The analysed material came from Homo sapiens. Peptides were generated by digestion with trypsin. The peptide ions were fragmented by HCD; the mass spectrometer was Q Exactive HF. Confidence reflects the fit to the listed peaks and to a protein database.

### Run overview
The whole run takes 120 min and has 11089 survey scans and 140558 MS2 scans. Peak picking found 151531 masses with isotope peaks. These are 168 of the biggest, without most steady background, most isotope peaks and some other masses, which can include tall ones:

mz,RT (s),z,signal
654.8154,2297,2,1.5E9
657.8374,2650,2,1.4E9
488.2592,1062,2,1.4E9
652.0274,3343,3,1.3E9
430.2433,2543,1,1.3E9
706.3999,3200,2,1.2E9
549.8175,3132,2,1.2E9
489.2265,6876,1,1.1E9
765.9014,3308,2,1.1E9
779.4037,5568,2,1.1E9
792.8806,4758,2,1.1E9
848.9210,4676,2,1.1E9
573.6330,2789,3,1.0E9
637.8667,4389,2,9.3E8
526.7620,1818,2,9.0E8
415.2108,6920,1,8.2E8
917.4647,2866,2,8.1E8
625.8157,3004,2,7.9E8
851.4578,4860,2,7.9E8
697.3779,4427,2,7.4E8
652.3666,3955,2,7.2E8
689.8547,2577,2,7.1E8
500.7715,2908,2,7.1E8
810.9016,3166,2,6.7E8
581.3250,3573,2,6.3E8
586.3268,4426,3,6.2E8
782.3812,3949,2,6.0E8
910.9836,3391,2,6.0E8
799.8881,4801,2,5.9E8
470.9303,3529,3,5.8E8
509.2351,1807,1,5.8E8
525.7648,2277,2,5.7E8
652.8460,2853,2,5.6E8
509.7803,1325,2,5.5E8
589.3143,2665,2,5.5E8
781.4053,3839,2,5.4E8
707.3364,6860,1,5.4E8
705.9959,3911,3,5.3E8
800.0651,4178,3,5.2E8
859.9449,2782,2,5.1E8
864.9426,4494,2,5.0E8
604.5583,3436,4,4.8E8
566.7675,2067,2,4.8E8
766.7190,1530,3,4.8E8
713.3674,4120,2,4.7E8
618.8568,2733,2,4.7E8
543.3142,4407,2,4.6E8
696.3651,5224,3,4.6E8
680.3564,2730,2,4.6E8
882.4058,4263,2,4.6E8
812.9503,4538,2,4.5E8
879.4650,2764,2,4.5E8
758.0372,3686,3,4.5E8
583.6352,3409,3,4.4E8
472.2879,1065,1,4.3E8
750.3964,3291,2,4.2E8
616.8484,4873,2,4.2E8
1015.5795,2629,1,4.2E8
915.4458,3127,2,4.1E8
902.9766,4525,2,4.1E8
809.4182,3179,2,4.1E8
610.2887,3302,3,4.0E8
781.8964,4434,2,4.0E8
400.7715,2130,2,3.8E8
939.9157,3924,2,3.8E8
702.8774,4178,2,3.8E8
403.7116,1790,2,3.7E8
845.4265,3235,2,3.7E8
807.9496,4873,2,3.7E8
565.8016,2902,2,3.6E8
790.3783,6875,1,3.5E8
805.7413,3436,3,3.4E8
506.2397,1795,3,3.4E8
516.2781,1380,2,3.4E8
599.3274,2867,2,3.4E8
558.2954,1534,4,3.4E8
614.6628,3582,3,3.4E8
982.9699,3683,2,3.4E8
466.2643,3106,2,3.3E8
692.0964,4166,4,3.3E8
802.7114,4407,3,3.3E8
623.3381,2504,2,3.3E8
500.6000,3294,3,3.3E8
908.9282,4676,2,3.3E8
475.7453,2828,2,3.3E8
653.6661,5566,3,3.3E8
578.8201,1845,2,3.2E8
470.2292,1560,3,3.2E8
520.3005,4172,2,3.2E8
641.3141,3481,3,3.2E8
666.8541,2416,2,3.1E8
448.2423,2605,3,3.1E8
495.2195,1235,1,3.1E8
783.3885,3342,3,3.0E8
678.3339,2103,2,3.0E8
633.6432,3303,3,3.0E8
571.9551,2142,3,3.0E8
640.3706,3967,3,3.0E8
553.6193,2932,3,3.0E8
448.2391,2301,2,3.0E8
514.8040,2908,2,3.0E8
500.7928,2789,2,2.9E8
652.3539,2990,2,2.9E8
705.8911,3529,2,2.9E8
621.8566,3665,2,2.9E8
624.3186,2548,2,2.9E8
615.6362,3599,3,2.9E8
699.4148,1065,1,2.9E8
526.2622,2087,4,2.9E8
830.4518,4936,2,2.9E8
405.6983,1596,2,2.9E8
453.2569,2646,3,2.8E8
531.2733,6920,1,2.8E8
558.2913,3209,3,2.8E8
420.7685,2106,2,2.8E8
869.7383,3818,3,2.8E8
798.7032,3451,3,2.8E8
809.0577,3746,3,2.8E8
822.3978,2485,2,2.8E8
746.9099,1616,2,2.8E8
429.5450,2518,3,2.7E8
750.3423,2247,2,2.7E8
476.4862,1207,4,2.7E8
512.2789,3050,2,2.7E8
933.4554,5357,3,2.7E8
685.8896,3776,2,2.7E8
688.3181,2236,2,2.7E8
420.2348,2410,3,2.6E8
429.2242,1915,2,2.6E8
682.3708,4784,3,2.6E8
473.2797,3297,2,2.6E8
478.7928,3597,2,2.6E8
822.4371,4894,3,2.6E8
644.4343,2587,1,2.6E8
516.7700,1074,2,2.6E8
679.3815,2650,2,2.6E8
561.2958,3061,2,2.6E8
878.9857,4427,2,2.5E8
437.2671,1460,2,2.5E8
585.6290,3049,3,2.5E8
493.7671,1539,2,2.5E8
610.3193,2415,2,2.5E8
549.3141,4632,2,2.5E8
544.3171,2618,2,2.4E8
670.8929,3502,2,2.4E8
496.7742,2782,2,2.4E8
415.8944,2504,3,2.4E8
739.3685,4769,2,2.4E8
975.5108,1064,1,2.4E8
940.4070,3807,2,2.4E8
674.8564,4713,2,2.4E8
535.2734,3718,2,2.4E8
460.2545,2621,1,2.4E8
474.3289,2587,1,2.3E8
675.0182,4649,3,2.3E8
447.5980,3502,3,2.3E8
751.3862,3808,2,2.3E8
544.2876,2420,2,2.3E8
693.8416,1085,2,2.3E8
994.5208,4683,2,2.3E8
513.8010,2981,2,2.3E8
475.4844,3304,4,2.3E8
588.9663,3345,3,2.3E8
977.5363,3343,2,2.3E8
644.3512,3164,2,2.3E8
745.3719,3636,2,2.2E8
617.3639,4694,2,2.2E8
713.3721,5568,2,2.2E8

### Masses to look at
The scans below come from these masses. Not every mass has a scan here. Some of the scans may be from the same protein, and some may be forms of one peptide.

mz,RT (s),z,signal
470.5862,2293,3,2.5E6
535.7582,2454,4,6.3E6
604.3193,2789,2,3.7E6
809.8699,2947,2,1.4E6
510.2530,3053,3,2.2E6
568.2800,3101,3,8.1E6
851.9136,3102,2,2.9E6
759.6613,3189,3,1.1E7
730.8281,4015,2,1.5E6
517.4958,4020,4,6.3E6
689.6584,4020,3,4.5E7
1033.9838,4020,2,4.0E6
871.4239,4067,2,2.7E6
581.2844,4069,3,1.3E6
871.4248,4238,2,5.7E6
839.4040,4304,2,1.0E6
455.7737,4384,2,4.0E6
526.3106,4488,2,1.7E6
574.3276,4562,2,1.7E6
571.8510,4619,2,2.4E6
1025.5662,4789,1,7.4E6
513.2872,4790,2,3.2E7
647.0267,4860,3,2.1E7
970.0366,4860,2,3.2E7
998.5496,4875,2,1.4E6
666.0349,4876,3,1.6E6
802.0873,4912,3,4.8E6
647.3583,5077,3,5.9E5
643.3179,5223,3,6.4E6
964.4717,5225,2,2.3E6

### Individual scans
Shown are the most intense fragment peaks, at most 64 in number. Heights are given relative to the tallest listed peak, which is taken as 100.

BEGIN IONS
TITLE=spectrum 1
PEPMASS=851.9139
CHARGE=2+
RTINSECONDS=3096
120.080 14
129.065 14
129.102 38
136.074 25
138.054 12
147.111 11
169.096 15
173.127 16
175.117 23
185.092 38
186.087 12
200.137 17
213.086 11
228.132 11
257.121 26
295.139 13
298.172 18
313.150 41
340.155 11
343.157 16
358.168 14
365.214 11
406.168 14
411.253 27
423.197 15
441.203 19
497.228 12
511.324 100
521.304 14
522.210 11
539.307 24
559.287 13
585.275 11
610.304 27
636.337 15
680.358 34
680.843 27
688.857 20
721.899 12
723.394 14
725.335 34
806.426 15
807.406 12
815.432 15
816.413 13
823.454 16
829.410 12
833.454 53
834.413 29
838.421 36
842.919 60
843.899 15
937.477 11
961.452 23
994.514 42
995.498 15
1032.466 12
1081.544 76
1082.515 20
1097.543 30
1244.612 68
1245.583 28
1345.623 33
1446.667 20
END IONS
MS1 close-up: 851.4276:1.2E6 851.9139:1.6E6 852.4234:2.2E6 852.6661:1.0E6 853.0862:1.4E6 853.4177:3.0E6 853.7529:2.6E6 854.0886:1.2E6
Fragment matches: 1081.544 -> y9 | 1244.612 -> y10 | 842.919 -> prec-H2O 2+ | 994.514 -> y8 | 129.102 -> y1-H2O | 838.421 -> y6 | 725.335 -> y5 | 1345.623 -> y11 | 610.304 -> y4 | 257.121 -> b3 | 136.074 -> Imm-Y | 961.452 -> b10-NH3 | 1446.667 -> y12 | 441.203 -> b5-H2O | 129.065 -> b2 | 120.080 -> Imm-F | 358.168 -> b4 | 807.406 -> y14-H2O 2+ | 147.111 -> y1 | 937.477 -> y7 | 340.155 -> b4-H2O
Hits: {"AGQTTYSGVIDC[Carbamidomethyl]FRK": "99%"}

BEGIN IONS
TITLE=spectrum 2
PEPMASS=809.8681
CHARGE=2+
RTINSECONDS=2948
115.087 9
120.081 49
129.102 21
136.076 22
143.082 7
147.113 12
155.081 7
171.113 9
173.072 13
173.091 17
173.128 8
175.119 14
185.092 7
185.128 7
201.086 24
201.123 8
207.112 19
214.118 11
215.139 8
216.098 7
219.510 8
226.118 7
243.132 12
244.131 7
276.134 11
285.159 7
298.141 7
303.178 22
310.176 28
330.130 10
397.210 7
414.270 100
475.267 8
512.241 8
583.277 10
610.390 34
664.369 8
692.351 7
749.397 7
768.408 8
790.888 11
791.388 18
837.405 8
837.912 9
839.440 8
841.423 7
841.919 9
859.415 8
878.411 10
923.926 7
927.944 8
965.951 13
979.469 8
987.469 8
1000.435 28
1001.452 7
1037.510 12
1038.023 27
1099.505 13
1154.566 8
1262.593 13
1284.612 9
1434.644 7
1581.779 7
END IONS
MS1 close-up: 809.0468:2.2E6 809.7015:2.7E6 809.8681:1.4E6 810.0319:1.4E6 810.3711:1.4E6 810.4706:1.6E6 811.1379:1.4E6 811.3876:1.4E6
Fragment matches: 1000.435 -> y7 | 136.076 -> Imm-Y | 175.119 -> y1 | 1099.505 -> y8 | 185.128 -> b2
Hits: {"IAGDYVSEEVW[Dioxidation]YR": "35%"}

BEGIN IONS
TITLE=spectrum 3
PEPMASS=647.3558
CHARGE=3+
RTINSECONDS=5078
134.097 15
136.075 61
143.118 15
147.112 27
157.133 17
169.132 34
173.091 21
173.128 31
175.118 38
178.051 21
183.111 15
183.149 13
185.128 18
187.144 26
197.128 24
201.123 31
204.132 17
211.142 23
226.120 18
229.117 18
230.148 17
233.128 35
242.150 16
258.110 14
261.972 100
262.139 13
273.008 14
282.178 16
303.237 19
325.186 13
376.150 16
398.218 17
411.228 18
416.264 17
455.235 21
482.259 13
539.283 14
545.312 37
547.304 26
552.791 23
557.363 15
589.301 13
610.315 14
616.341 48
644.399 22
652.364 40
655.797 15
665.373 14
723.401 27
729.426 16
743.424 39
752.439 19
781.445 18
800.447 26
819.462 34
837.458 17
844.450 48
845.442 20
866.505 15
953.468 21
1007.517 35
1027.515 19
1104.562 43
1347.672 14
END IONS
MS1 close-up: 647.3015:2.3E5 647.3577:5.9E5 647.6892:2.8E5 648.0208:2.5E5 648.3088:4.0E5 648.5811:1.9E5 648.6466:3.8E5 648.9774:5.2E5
Fragment matches: 136.075 -> Imm-Y | 844.450 -> y7 | 616.341 -> y5 | 1104.562 -> y9 | 652.364 -> b7 | 175.118 -> y1 | 545.312 -> y4 | 1007.517 -> y8 | 723.401 -> b8 | 552.791 -> y9 2+ | 185.128 -> b2 | 416.264 -> y3 | 157.133 -> a2 | 729.426 -> y6 | 282.178 -> b3 | 376.150 -> int PYN[Deamidated] | 242.150 -> int GAL | 539.283 -> int PLAEGA | 258.110 -> int AEG
Hits: {"IAPLAEGALPYN[Deamidated]LAELQR": "99%"}

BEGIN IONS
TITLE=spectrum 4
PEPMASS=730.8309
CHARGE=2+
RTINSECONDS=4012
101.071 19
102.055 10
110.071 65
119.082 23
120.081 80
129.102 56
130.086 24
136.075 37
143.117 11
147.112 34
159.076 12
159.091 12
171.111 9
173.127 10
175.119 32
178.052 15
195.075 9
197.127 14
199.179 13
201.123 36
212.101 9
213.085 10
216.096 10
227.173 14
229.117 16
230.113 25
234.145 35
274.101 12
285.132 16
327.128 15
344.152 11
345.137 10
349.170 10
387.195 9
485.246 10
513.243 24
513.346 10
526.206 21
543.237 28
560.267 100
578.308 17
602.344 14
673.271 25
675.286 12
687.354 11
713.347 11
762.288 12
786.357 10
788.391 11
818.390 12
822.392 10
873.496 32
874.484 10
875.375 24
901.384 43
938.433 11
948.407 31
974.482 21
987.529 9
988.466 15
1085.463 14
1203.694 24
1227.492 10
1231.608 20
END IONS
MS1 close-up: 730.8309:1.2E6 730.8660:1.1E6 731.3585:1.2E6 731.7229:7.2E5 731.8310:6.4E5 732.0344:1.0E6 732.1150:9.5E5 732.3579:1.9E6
Fragment matches: 560.267 -> y5 | 120.081 -> Imm-F | 110.071 -> Imm-H | 129.102 -> y1-H2O | 901.384 -> b7 | 201.123 -> a2 | 234.145 -> y2 | 147.112 -> y1 | 948.407 -> y8 | 543.237 -> y9 2+ | 673.271 -> b5 | 130.086 -> y1-NH3 | 513.243 -> b4 | 526.206 -> int HC[Carbamidomethyl]ID | 229.117 -> b2 | 285.132 -> int FH | 327.128 -> int DPN | 1085.463 -> y9 | 675.286 -> y6 | 1227.492 -> b10 | 485.246 -> a4 | 349.170 -> y3 | 786.357 -> b6 | 213.085 -> int DP | 212.101 -> int PN
Hits: {"DLFHC[Carbamidomethyl]IDPNDSK": "99%"}

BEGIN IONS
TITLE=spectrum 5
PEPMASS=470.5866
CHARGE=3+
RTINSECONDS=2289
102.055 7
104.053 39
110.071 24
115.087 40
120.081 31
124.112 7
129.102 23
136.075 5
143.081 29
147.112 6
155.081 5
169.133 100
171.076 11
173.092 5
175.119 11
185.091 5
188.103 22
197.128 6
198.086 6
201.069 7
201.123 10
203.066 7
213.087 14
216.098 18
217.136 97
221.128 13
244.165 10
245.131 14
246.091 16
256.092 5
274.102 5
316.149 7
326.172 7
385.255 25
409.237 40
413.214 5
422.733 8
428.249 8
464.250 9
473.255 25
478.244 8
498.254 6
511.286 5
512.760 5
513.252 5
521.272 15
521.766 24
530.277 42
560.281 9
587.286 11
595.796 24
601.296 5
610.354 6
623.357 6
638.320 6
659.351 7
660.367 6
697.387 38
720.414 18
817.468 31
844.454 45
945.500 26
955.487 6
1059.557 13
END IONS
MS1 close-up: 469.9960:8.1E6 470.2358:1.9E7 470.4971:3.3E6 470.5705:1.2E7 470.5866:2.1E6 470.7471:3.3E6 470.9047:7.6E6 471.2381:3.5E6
Fragment matches: none made
Hits: no confident match

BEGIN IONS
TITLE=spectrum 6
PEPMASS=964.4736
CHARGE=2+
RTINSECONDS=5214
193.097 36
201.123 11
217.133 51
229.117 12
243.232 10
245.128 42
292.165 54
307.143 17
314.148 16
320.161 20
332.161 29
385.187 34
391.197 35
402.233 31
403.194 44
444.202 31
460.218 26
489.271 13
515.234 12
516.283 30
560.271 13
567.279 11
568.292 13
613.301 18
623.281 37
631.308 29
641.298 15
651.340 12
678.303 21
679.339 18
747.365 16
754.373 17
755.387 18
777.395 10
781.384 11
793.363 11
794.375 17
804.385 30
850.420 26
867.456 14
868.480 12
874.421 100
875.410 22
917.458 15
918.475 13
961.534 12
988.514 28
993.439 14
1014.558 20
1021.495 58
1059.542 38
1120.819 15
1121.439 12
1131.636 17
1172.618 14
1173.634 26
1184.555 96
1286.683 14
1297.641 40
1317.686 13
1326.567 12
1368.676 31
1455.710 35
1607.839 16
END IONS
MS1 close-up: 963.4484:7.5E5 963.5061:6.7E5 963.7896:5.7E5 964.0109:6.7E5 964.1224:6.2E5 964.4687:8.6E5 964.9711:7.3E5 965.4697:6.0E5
Fragment matches: 874.421 -> y7 | 1184.555 -> y9 | 1021.495 -> y8 | 403.194 -> int PFSA | 1297.641 -> y10 | 1455.710 -> y12 | 1368.676 -> y11 | 444.202 -> y3 | 516.283 -> int PFSAI | 332.161 -> int PFS | 631.308 -> b6 | 850.420 -> y14 2+ | 678.303 -> y5 | 613.301 -> b6-H2O | 307.143 -> y2 | 314.148 -> int PFS-H2O | 560.271 -> b5 | 229.117 -> b2 | 515.234 -> y4 | 201.123 -> a2
Hits: {"DIPFSAIYFPVYAHC[Carbamidomethyl]K": "99%"}

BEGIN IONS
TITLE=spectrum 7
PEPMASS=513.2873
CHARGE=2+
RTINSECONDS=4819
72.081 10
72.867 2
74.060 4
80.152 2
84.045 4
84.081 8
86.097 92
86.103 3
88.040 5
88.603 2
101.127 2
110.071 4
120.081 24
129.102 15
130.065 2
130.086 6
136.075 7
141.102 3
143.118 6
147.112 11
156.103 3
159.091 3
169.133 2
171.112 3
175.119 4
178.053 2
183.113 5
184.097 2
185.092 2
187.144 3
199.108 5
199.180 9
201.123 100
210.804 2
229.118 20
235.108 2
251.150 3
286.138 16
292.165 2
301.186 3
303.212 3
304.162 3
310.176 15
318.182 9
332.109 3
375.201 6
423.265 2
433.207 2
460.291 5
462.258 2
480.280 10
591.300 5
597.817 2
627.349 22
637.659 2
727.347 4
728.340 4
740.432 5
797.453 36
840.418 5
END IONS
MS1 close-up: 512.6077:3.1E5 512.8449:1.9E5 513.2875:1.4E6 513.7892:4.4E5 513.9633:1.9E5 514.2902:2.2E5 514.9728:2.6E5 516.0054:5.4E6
Fragment matches: 201.123 -> a2 | 86.097 -> Imm-L/I | 797.453 -> y7 | 120.081 -> Imm-F | 627.349 -> y5 | 229.118 -> b2 | 286.138 -> b3 | 129.102 -> y1-H2O | 310.176 -> y2 | 147.112 -> y1 | 480.280 -> y4 | 318.182 -> int GIF | 84.081 -> Imm-K-NH3 | 136.075 -> Imm-Y | 375.201 -> int GIFG | 130.086 -> y1-NH3 | 143.118 -> int LG-CO | 740.432 -> y6 | 88.040 -> a1 | 171.112 -> int LG | 423.265 -> y3 | 292.165 -> y2-H2O
Hits: {"DLGIFGLYK": "99%"}

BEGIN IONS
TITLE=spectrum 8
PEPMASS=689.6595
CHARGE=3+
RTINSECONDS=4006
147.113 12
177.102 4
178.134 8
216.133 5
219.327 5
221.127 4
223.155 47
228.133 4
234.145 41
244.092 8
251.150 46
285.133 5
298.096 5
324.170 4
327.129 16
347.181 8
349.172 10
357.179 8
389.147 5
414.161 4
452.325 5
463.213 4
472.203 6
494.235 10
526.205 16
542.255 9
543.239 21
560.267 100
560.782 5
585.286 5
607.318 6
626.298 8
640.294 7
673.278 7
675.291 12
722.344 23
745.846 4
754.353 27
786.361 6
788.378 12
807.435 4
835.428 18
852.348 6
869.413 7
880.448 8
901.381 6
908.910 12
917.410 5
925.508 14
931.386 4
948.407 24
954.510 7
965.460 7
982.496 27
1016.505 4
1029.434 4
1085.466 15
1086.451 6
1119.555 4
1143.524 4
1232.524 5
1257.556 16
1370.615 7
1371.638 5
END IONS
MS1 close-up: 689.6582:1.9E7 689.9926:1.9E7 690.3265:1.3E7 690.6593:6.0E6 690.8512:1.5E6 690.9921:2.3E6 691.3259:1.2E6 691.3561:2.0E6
Compared with scan 4, this peptide measures about 606.31 Da heavier. Shared peaks include that scan's y1, y2, y3, y5, y6, y8, y9 and y9 2+. Moved by the same mass: scan 4's b2 to 835.428 (b7 here), b4 to 1119.555 (b9 here).
Fragment matches: 560.267 -> y5 | 223.155 -> a2 | 251.150 -> b2 | 234.145 -> y2 | 754.353 -> b12 2+ | 982.496 -> b8 | 948.407 -> y8 | 722.344 -> b6 | 543.239 -> y9 2+ | 835.428 -> b7 | 526.205 -> int HC[Carbamidomethyl]ID | 327.129 -> int DPN | 1085.466 -> y9 | 147.113 -> y1 | 908.910 -> y15 2+ | 788.378 -> y7 | 675.291 -> y6 | 494.235 -> b4 | 349.172 -> y3 | 542.255 -> y5-H2O | 347.181 -> b3-H2O | 357.179 -> int LNE | 244.092 -> int NE | 640.294 -> b10 2+ | 965.460 -> y16 2+ | 607.318 -> b5 | 472.203 -> int NEID | 216.133 -> y2-H2O | 1232.524 -> y10 | 298.096 -> int HC[Carbamidomethyl] | 917.410 -> b15 2+ | 285.133 -> int FH | 389.147 -> int C[Carbamidomethyl]ID | 414.161 -> int PNDS | 463.213 -> y4 | 228.133 -> int LN | 807.435 -> a7 | 931.386 -> y8-NH3 | 1119.555 -> b9
Hits: {"HLNEIDLFHC[Carbamidomethyl]IDPNDSK": "99%"}

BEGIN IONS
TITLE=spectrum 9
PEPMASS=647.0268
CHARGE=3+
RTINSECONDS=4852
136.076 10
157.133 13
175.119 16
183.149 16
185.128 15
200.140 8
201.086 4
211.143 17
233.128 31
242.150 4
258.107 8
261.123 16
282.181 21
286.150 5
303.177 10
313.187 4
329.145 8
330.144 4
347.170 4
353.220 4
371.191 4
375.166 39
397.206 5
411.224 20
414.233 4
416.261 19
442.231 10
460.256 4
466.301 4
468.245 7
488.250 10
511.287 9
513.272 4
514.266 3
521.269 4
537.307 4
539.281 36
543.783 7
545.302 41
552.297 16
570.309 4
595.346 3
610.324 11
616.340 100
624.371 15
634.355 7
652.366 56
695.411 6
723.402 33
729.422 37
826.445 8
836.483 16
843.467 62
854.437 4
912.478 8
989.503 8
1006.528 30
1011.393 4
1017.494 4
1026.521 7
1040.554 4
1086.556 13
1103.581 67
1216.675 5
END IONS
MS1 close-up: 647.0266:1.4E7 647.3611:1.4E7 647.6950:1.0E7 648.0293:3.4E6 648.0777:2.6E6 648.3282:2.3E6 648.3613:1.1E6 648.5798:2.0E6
Against scan 3, this peptide measures about 0.99 Da lighter. Shared peaks include scan 3's b3, b7, b8, y1, y3, y4, y5 and y6. Shifted by that mass, divided by the ion's charge: scan 3's y7 to 843.467, y8 to 1006.528, y9 to 1103.581, y9 2+ to 552.297.
Fragment matches: 616.340 -> y5 | 1103.581 -> y9 | 843.467 -> y7 | 652.366 -> b7 | 545.302 -> y4 | 375.166 -> int PYN | 729.422 -> y6 | 539.281 -> int PLAEGA | 723.402 -> b8 | 233.128 -> int PY-CO | 1006.528 -> y8 | 282.181 -> b3 | 411.224 -> int PLAE | 416.261 -> y3 | 211.143 -> int PL | 175.119 -> y1 | 836.483 -> b9 | 183.149 -> int PL-CO | 552.297 -> y9 2+ | 261.123 -> int PY | 624.371 -> a7 | 185.128 -> b2 | 1086.556 -> y9-NH3 | 157.133 -> a2 | 488.250 -> int LPYN | 442.231 -> int AELQ | 136.076 -> Imm-Y | 303.177 -> y2 | 258.107 -> int AEG | 329.145 -> int AEGA | 826.445 -> y7-NH3 | 989.503 -> y8-NH3 | 468.245 -> int PLAEG | 634.355 -> b7-H2O | 543.783 -> y9-NH3 2+ | 695.411 -> a8 | 1216.675 -> y10 | 286.150 -> y2-NH3 | 466.301 -> b5 | 371.191 -> int ELQ | 201.086 -> int AE | 353.220 -> int APLA | 242.150 -> int LQ | 595.346 -> b6
Hits: {"IAPLAEGALPYNLAELQR": "99%"}

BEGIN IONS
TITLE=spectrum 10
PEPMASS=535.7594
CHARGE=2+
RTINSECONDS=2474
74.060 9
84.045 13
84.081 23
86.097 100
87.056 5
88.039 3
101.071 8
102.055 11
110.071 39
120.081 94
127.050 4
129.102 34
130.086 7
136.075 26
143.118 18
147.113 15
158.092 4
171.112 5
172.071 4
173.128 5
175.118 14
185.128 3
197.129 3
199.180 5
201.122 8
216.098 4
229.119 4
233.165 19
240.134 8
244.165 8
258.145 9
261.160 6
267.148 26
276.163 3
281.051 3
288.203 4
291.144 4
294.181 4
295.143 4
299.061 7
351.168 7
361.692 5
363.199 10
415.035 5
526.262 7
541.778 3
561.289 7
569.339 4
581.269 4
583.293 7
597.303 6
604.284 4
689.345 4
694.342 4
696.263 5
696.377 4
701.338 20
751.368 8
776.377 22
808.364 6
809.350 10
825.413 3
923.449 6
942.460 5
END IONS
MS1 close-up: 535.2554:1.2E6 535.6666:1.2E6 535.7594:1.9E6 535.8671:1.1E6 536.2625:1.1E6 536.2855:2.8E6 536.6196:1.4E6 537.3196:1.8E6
Fragment matches: 86.097 -> Imm-L/I | 120.081 -> Imm-F | 129.102 -> y1-H2O | 267.148 -> a2 | 84.081 -> Imm-K-NH3 | 776.377 -> y7 | 147.113 -> y1 | 84.045 -> Imm-E-H2O | 102.055 -> Imm-E | 258.145 -> y2-H2O | 101.071 -> Imm-Q | 561.289 -> y5 | 130.086 -> y1-NH3 | 923.449 -> y8 | 295.143 -> b2 | 689.345 -> y6 | 88.039 -> Imm-D
Hits: {"FFSQGDLEK": "85%"}

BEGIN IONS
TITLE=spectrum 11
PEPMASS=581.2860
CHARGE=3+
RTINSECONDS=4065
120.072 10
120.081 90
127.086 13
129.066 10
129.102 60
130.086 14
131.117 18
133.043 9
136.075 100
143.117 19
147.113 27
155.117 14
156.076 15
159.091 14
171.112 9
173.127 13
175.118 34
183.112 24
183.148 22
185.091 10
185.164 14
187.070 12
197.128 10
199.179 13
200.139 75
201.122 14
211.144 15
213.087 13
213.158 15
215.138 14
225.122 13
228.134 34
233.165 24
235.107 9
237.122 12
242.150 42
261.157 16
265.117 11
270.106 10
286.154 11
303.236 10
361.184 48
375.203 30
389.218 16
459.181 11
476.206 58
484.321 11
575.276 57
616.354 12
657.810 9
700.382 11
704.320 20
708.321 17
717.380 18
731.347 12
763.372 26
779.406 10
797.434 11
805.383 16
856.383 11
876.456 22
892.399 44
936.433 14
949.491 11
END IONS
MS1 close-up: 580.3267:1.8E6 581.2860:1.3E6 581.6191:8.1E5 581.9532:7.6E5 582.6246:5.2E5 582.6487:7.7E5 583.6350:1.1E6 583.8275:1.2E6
Fragment matches: 136.075 -> Imm-Y | 120.081 -> Imm-F | 200.139 -> a2 | 476.206 -> y4 | 575.276 -> y5 | 361.184 -> y3 | 892.399 -> y8 | 242.150 -> int LQ | 175.118 -> y1 | 228.134 -> b2 | 375.203 -> b3 | 233.165 -> int IF-CO | 704.320 -> y6 | 389.218 -> int FLQ | 261.157 -> int IF | 187.070 -> int GE | 286.154 -> y2-H2O | 459.181 -> y4-NH3 | 779.406 -> b6 | 235.107 -> int YA
Hits: {"NIFLQYASTEVDGER": "99%"}

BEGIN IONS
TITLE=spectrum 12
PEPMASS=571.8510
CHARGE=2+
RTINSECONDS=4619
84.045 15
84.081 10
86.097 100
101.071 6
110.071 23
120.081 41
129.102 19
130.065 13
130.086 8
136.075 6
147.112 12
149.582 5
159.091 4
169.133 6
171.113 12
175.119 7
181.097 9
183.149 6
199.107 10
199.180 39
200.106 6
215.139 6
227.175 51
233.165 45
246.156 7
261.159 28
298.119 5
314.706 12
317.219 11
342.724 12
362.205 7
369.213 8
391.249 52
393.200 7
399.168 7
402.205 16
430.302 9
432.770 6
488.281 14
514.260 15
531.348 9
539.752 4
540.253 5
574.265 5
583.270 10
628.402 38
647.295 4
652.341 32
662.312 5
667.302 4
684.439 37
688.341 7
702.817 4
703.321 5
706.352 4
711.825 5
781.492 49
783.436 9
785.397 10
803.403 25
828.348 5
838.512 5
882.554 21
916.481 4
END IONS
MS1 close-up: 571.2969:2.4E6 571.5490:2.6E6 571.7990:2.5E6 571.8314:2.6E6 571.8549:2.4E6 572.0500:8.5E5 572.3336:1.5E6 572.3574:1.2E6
Fragment matches: 86.097 -> Imm-L/I | 391.249 -> y7 2+ | 227.175 -> int LL | 781.492 -> y7 | 233.165 -> a2 | 120.081 -> Imm-F | 199.180 -> int LL-CO | 684.439 -> y6 | 261.159 -> b2 | 171.113 -> int TP-CO | 342.724 -> y6 2+ | 199.107 -> int TP | 181.097 -> int TP-H2O | 175.119 -> y1 | 362.205 -> b3 | 432.770 -> y8-H2O 2+ | 215.139 -> int LT
Hits: {"FLTPPLLSVR": "45%"}

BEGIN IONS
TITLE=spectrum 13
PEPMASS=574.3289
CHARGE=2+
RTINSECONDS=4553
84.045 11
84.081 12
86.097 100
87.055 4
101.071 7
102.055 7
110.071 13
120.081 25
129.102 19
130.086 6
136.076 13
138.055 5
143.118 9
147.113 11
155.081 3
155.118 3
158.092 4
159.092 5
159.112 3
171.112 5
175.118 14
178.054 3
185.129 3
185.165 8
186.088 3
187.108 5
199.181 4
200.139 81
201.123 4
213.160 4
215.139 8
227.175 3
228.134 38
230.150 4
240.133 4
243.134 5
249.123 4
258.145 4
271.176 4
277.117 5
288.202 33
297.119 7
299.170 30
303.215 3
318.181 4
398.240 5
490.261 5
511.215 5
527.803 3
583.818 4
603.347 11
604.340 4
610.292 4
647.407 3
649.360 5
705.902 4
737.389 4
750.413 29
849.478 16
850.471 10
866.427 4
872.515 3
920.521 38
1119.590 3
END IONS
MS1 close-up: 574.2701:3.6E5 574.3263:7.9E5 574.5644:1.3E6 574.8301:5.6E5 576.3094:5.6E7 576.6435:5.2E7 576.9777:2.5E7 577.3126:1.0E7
Fragment matches: 86.097 -> Imm-L/I | 200.139 -> a2 | 920.521 -> y8 | 228.134 -> b2 | 288.202 -> y2 | 299.170 -> b3 | 750.413 -> y6 | 120.081 -> Imm-F | 849.478 -> y7 | 175.118 -> y1 | 603.347 -> y5 | 143.118 -> int AV-CO | 398.240 -> b4 | 490.261 -> y4 | 171.112 -> int AV | 87.055 -> a1 | 201.123 -> int IS | 158.092 -> y1-NH3 | 318.181 -> int AVF | 271.176 -> a3 | 185.129 -> int LA
Hits: {"[Carbamidomethyl]-GLAVFISDIR": "65%"}

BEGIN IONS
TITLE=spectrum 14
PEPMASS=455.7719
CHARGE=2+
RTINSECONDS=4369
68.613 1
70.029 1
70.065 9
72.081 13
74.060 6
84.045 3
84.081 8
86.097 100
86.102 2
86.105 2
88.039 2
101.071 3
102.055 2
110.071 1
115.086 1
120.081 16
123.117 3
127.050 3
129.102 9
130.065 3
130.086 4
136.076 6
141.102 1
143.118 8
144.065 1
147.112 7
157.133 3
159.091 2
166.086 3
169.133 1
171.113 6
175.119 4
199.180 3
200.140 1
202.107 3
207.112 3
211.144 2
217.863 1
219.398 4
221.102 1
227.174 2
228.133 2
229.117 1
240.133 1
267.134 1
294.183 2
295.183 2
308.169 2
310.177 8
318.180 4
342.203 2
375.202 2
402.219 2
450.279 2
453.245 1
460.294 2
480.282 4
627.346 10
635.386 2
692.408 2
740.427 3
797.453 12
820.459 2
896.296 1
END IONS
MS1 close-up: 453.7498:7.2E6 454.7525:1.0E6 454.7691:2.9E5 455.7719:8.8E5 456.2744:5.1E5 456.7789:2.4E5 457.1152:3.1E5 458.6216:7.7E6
Against scan 7, the neutral mass is about 115.03 Da lighter. The peaks in common include that scan's y1, y2, y4, y5, y6 and y7. Moved by the same mass: scan 7's b3 to 171.113 (b2 here).
Fragment matches: 86.097 -> Imm-L/I | 120.081 -> Imm-F | 797.453 -> y7 | 627.346 -> y5 | 129.102 -> y1-H2O | 310.177 -> y2 | 143.118 -> a2 | 84.081 -> Imm-K-NH3 | 147.112 -> y1 | 136.076 -> Imm-Y | 171.113 -> b2 | 130.086 -> y1-NH3 | 480.282 -> y4 | 318.180 -> int GIF | 740.427 -> y6 | 375.202 -> int GIFG
Hits: {"LGIFGLYK": "99%"}

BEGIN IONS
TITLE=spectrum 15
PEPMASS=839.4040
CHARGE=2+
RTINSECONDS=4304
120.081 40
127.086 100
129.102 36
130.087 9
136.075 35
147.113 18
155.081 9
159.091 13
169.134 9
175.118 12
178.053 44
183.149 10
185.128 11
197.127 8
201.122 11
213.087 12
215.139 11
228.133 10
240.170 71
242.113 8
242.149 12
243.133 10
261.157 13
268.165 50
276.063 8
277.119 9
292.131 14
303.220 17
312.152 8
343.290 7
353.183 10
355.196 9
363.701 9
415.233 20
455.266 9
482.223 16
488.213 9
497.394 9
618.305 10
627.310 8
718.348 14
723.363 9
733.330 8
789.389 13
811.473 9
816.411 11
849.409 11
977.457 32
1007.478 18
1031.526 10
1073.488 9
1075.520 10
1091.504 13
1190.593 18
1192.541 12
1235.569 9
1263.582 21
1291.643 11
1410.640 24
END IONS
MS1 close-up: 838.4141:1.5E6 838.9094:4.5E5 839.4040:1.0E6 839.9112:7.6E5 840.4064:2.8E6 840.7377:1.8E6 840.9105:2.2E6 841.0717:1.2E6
Fragment matches: 127.086 -> a1 | 240.170 -> a2 | 268.165 -> b2 | 120.081 -> Imm-F | 129.102 -> y1-H2O | 977.457 -> y8 | 1410.640 -> y12 | 1263.582 -> y11 | 415.233 -> b3 | 147.113 -> y1 | 261.157 -> int LF | 1091.504 -> y9 | 1192.541 -> y10 | 618.305 -> y5 | 1073.488 -> y9-H2O | 130.087 -> y1-NH3 | 155.081 -> b1 | 488.213 -> int PFDQ | 733.330 -> y6
Hits: {"[Carbamidomethyl]-PLFATNPFDQDVEK": "80%"}

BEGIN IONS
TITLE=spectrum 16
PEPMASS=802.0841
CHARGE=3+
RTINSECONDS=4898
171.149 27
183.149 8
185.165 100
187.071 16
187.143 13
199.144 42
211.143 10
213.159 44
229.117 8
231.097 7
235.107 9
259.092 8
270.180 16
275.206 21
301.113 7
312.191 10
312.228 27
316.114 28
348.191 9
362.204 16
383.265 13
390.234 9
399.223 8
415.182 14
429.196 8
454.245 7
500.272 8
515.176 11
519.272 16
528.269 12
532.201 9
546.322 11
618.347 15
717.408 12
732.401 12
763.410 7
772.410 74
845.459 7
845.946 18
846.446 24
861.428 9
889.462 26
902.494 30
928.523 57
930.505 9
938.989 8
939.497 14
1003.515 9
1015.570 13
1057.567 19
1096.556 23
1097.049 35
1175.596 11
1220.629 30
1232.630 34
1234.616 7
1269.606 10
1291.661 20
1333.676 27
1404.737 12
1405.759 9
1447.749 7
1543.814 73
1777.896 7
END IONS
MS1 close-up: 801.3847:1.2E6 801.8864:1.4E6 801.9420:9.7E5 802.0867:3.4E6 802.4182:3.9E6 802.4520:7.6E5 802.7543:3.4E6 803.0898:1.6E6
Fragment matches: 185.165 -> a2 | 772.410 -> y14 2+ | 1543.814 -> y14 | 213.159 -> b2 | 199.144 -> int VV | 1097.049 -> y20 2+ isotope | 1232.630 -> y11 | 902.494 -> y8 | 316.114 -> int GEE | 171.149 -> int VV-CO | 1333.676 -> y12 | 889.462 -> y16 2+ | 846.446 -> y15 2+ isotope | 1096.556 -> y20 2+ | 275.206 -> y2 | 845.946 -> y15 2+ | 519.272 -> y4 | 187.071 -> int GE | 270.180 -> b3 | 618.347 -> y5 | 939.497 -> y17 2+ isotope | 415.182 -> int GEEV | 1015.570 -> y9 | 528.269 -> b5 | 717.408 -> y6 | 1175.596 -> y10 | 211.143 -> int PL | 312.191 -> int PLT | 861.428 -> b8 | 1003.515 -> y18 2+ | 235.107 -> int SF | 390.234 -> y3 | 399.223 -> b4 | 259.092 -> int EE | 183.149 -> int PL-CO | 429.196 -> int LGEE | 500.272 -> a5 | 938.989 -> y17 2+ | 229.117 -> int EV | 845.459 -> y7 | 1777.896 -> y16 | 763.410 -> y14-H2O 2+ | 231.097 -> int EE-CO
Hits: {"VLGEEVSFPLTGC[Carbamidomethyl]LGQVVEDKK": "99%"}

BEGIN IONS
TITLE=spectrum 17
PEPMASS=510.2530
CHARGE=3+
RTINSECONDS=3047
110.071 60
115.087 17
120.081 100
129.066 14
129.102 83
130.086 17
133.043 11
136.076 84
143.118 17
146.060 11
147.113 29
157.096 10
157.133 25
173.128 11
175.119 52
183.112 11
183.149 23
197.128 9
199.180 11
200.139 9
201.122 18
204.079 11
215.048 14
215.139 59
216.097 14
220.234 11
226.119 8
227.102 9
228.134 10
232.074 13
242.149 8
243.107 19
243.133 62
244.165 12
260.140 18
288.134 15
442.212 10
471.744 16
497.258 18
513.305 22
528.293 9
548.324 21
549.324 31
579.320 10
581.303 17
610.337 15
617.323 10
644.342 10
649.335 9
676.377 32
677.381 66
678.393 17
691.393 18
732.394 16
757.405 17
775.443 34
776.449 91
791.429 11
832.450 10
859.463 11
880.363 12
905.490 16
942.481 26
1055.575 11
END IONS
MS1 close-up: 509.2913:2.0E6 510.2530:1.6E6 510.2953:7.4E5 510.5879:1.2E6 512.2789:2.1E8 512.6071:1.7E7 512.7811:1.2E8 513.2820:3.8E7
Fragment matches: 120.081 -> Imm-F | 110.071 -> Imm-H | 175.119 -> y1 | 942.481 -> y7 | 497.258 -> y3 | 757.405 -> y5 | 471.744 -> y7 2+ | 610.337 -> y4 | 232.074 -> b2 | 204.079 -> a2 | 133.043 -> Imm-C(cam) | 1055.575 -> y8 | 528.293 -> y8 2+ | 649.335 -> y10 2+
Hits: {"AC[Carbamidomethyl]NQLGQFLQH[Carbamidomethyl]R": "75%"}

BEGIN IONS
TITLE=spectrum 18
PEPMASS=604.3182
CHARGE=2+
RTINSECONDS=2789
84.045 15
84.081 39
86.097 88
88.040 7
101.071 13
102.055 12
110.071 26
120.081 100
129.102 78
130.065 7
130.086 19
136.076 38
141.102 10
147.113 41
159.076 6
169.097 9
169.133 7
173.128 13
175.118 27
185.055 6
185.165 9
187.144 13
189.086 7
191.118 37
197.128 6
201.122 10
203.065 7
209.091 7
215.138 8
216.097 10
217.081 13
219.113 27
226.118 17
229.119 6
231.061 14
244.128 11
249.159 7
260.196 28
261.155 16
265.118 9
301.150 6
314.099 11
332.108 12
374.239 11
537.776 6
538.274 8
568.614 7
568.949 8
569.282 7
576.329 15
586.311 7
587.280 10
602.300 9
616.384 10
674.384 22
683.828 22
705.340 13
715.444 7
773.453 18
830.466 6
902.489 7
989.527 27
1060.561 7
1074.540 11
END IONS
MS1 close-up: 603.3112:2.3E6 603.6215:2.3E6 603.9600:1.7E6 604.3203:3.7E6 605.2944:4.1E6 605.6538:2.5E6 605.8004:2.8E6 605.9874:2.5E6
Fragment matches: 120.081 -> Imm-F | 86.097 -> Imm-L/I | 129.102 -> y1-H2O | 147.113 -> y1 | 84.081 -> Imm-K-NH3 | 191.118 -> a2 | 989.527 -> y9 | 219.113 -> b2 | 674.384 -> y6 | 130.086 -> y1-NH3 | 773.453 -> y7 | 261.155 -> y2 | 84.045 -> Imm-E-H2O | 102.055 -> Imm-E | 374.239 -> y3 | 244.128 -> y2-NH3 | 902.489 -> y8 | 1060.561 -> y10 | 301.150 -> int VSN
Hits: {"FASEVSNVLNK": "99%"}

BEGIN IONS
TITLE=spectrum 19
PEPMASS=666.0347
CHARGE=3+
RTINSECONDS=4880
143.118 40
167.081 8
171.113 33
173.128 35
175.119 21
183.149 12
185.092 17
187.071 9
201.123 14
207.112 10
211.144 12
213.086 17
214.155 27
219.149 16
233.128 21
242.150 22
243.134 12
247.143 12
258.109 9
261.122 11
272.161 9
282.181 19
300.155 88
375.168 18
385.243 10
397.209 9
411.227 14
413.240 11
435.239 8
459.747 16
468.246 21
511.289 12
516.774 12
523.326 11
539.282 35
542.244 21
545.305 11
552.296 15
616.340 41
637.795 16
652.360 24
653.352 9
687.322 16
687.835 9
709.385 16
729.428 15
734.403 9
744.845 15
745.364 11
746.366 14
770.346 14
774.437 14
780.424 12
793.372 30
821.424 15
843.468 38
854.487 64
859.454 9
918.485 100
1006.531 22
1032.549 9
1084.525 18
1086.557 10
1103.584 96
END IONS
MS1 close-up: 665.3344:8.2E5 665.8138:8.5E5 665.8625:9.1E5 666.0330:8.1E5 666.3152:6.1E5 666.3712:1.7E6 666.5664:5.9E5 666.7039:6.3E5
Relative to scan 9, the neutral mass is about 57.02 Da heavier. Shared peaks include that scan's y1, y4, y5, y6, y7, y8, y9 and y9 2+. Shifted by that mass: that scan's b2 to 242.150, b5 to 523.326, b6 to 652.360, b7 to 709.385, b8 to 780.424.
Fragment matches: 1103.584 -> y9 | 616.340 -> y5 | 143.118 -> a1 | 843.468 -> y7 | 539.282 -> int PLAEGA | 171.113 -> b1 | 214.155 -> a2 | 652.360 -> b6 | 1006.531 -> y8 | 242.150 -> b2 | 468.246 -> int PLAEG | 233.128 -> int PY-CO | 175.119 -> y1 | 282.181 -> int APL | 375.168 -> int PYN | 709.385 -> b7 | 552.296 -> y9 2+ | 729.428 -> y6 | 411.227 -> int PLAE | 243.134 -> int EL | 780.424 -> b8 | 183.149 -> int PL-CO | 211.144 -> int PL | 545.305 -> y4 | 261.122 -> int PY | 523.326 -> b5 | 1086.557 -> y9-NH3 | 258.109 -> int AEG | 187.071 -> int EG
Hits: {"[Carbamidomethyl]-IAPLAEGALPYNLAELQR": "90%"}

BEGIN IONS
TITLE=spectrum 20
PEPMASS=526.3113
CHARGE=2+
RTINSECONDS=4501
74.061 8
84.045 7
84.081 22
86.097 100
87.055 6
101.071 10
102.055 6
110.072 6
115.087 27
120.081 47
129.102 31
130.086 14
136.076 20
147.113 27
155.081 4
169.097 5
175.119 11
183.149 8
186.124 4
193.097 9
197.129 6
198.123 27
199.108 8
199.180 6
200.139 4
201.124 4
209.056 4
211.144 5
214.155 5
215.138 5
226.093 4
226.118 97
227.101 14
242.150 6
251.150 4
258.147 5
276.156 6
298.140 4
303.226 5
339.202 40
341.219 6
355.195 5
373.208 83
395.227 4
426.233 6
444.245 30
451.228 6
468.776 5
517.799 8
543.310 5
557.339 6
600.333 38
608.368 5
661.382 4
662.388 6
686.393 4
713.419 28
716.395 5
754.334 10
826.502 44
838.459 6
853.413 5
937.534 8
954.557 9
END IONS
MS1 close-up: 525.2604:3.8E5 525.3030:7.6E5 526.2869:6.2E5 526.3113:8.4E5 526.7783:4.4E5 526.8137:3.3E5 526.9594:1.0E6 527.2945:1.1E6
Fragment matches: 86.097 -> Imm-L/I | 226.118 -> b2 | 373.208 -> y3 | 826.502 -> y8 | 339.202 -> b3 | 600.333 -> y6 | 129.102 -> y1-H2O | 444.245 -> y4 | 713.419 -> y7 | 147.113 -> y1 | 198.123 -> a2 | 84.081 -> Imm-K-NH3 | 227.101 -> int PE | 130.086 -> y1-NH3 | 101.071 -> Imm-Q | 954.557 -> y9 | 937.534 -> y9-NH3 | 517.799 -> prec-NH3 2+ | 199.108 -> int PE-CO | 84.045 -> Imm-E-H2O | 276.156 -> y2 | 102.055 -> Imm-E | 341.219 -> int IGVA | 426.233 -> y4-H2O | 662.388 -> b7-NH3 | 242.150 -> int QL | 355.195 -> y3-H2O | 214.155 -> int QL-CO | 468.776 -> y9-H2O 2+ | 543.310 -> y5 | 169.097 -> int AP | 258.147 -> y2-H2O | 298.140 -> int APE
Hits: {"PQLIGVAPEK": "85%", "PQLLGVAPEK": "15%"}

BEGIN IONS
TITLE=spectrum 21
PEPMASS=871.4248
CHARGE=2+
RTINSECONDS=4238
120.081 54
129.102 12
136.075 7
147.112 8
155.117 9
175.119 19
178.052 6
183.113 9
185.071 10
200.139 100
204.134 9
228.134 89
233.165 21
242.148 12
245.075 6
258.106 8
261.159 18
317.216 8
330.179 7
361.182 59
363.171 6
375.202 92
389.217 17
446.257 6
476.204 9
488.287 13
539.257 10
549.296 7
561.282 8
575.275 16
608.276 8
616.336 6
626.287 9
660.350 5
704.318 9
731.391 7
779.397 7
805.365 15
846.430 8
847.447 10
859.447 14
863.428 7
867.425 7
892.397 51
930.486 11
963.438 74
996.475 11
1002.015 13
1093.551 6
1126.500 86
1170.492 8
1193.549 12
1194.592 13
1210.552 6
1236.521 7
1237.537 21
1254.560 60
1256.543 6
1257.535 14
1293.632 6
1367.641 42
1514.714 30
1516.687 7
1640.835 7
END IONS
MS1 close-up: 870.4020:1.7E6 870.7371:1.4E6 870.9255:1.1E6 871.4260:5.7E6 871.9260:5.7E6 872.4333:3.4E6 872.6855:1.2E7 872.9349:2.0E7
The same neutral mass as scan 11, in a different charge state, but 3 min later. Shared peaks include scan 11's b3, b6, y1, y3, y4, y5, y6 and y8.
Fragment matches: 200.139 -> a2 | 375.202 -> b3 | 228.134 -> b2 | 1126.500 -> y10 | 963.438 -> y9 | 1254.560 -> y11 | 361.182 -> y3 | 120.081 -> Imm-F | 892.397 -> y8 | 1367.641 -> y12 | 1514.714 -> y13 | 1237.537 -> y11-NH3 | 233.165 -> int IF-CO | 175.119 -> y1 | 261.159 -> int IF | 389.217 -> int FLQ | 575.275 -> y5 | 805.365 -> y7 | 488.287 -> b4 | 242.148 -> int LQ | 476.204 -> y4 | 704.318 -> y6 | 779.397 -> b6 | 136.075 -> Imm-Y | 616.336 -> b5
Hits: {"NIFLQYASTEVDGER": "99%"}

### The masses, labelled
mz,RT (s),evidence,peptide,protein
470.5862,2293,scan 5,not assigned,-
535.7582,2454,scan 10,FFSQGDLEK,PDE2A
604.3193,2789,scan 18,FASEVSNVLNK,STAM
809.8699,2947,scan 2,IAGDYVSEEVW[Dioxidation]YR (only a guess),"AP2A1 (or a close relative), if the peptide is right"
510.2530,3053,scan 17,AC[Carbamidomethyl]NQLGQFLQH[Carbamidomethyl]R (uncertain),"AP2A1 (or a close relative), if the peptide is right"
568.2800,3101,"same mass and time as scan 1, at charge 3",AGQTTYSGVIDC[Carbamidomethyl]FRK,SLC25A12 (or a close relative)
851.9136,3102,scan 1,AGQTTYSGVIDC[Carbamidomethyl]FRK,SLC25A12 (or a close relative)
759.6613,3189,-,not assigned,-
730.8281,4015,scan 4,DLFHC[Carbamidomethyl]IDPNDSK,PTGES3
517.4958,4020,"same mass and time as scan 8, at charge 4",HLNEIDLFHC[Carbamidomethyl]IDPNDSK,PTGES3
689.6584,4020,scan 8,HLNEIDLFHC[Carbamidomethyl]IDPNDSK,PTGES3
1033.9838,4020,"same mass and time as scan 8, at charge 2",HLNEIDLFHC[Carbamidomethyl]IDPNDSK,PTGES3
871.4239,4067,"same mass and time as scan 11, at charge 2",NIFLQYASTEVDGER,SLC25A12
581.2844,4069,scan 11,NIFLQYASTEVDGER,SLC25A12
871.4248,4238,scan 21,NIFLQYASTEVDGER,SLC25A12
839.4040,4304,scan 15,[Carbamidomethyl]-PLFATNPFDQDVEK (uncertain),"STAM, if the peptide is right"
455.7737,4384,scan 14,LGIFGLYK,SLC25A12
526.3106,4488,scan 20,PQLIGVAPEK,SLC25A12 (or a close relative)
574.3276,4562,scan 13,[Carbamidomethyl]-GLAVFISDIR (uncertain),"AP2A1 (or a close relative), if the peptide is right"
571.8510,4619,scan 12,FLTPPLLSVR (only a guess),"AP2A1, if the peptide is right"
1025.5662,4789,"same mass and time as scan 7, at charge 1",DLGIFGLYK,SLC25A12
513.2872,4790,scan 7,DLGIFGLYK,SLC25A12
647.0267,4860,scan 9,IAPLAEGALPYNLAELQR,SLC25A12
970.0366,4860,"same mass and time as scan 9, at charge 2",IAPLAEGALPYNLAELQR,SLC25A12
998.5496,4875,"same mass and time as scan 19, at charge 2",[Carbamidomethyl]-IAPLAEGALPYNLAELQR,SLC25A12
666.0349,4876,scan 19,[Carbamidomethyl]-IAPLAEGALPYNLAELQR,SLC25A12
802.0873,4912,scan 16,VLGEEVSFPLTGC[Carbamidomethyl]LGQVVEDKK,PDE2A
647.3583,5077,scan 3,IAPLAEGALPYN[Deamidated]LAELQR,SLC25A12
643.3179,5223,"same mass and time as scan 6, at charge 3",DIPFSAIYFPVYAHC[Carbamidomethyl]K,SLC25A12
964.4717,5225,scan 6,DIPFSAIYFPVYAHC[Carbamidomethyl]K,SLC25A12

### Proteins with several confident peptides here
- Scans 1, 3, 6, 7, 9, 11, 14, 19, 20 and 21: 7 peptides of Electrogenic aspartate/glutamate antiporter SLC25A12, mitochondrial (SLC25A12, O75746). These scans cover residues 18-32, 292-309, 394-403, 474-482, 491-506 and 552-566 of its 678 residues. 2 of the peptides could also come from a close relative.
- Scans 4 and 8: 2 peptides of Prostaglandin E synthase 3 (PTGES3, Q15185). These scans cover residues 49-65 of its 160 residues.
- Scans 10 and 16: 2 peptides of cGMP-dependent 3',5'-cyclic phosphodiesterase (PDE2A, O00408). These scans cover residues 283-304 and 830-838 of its 941 residues.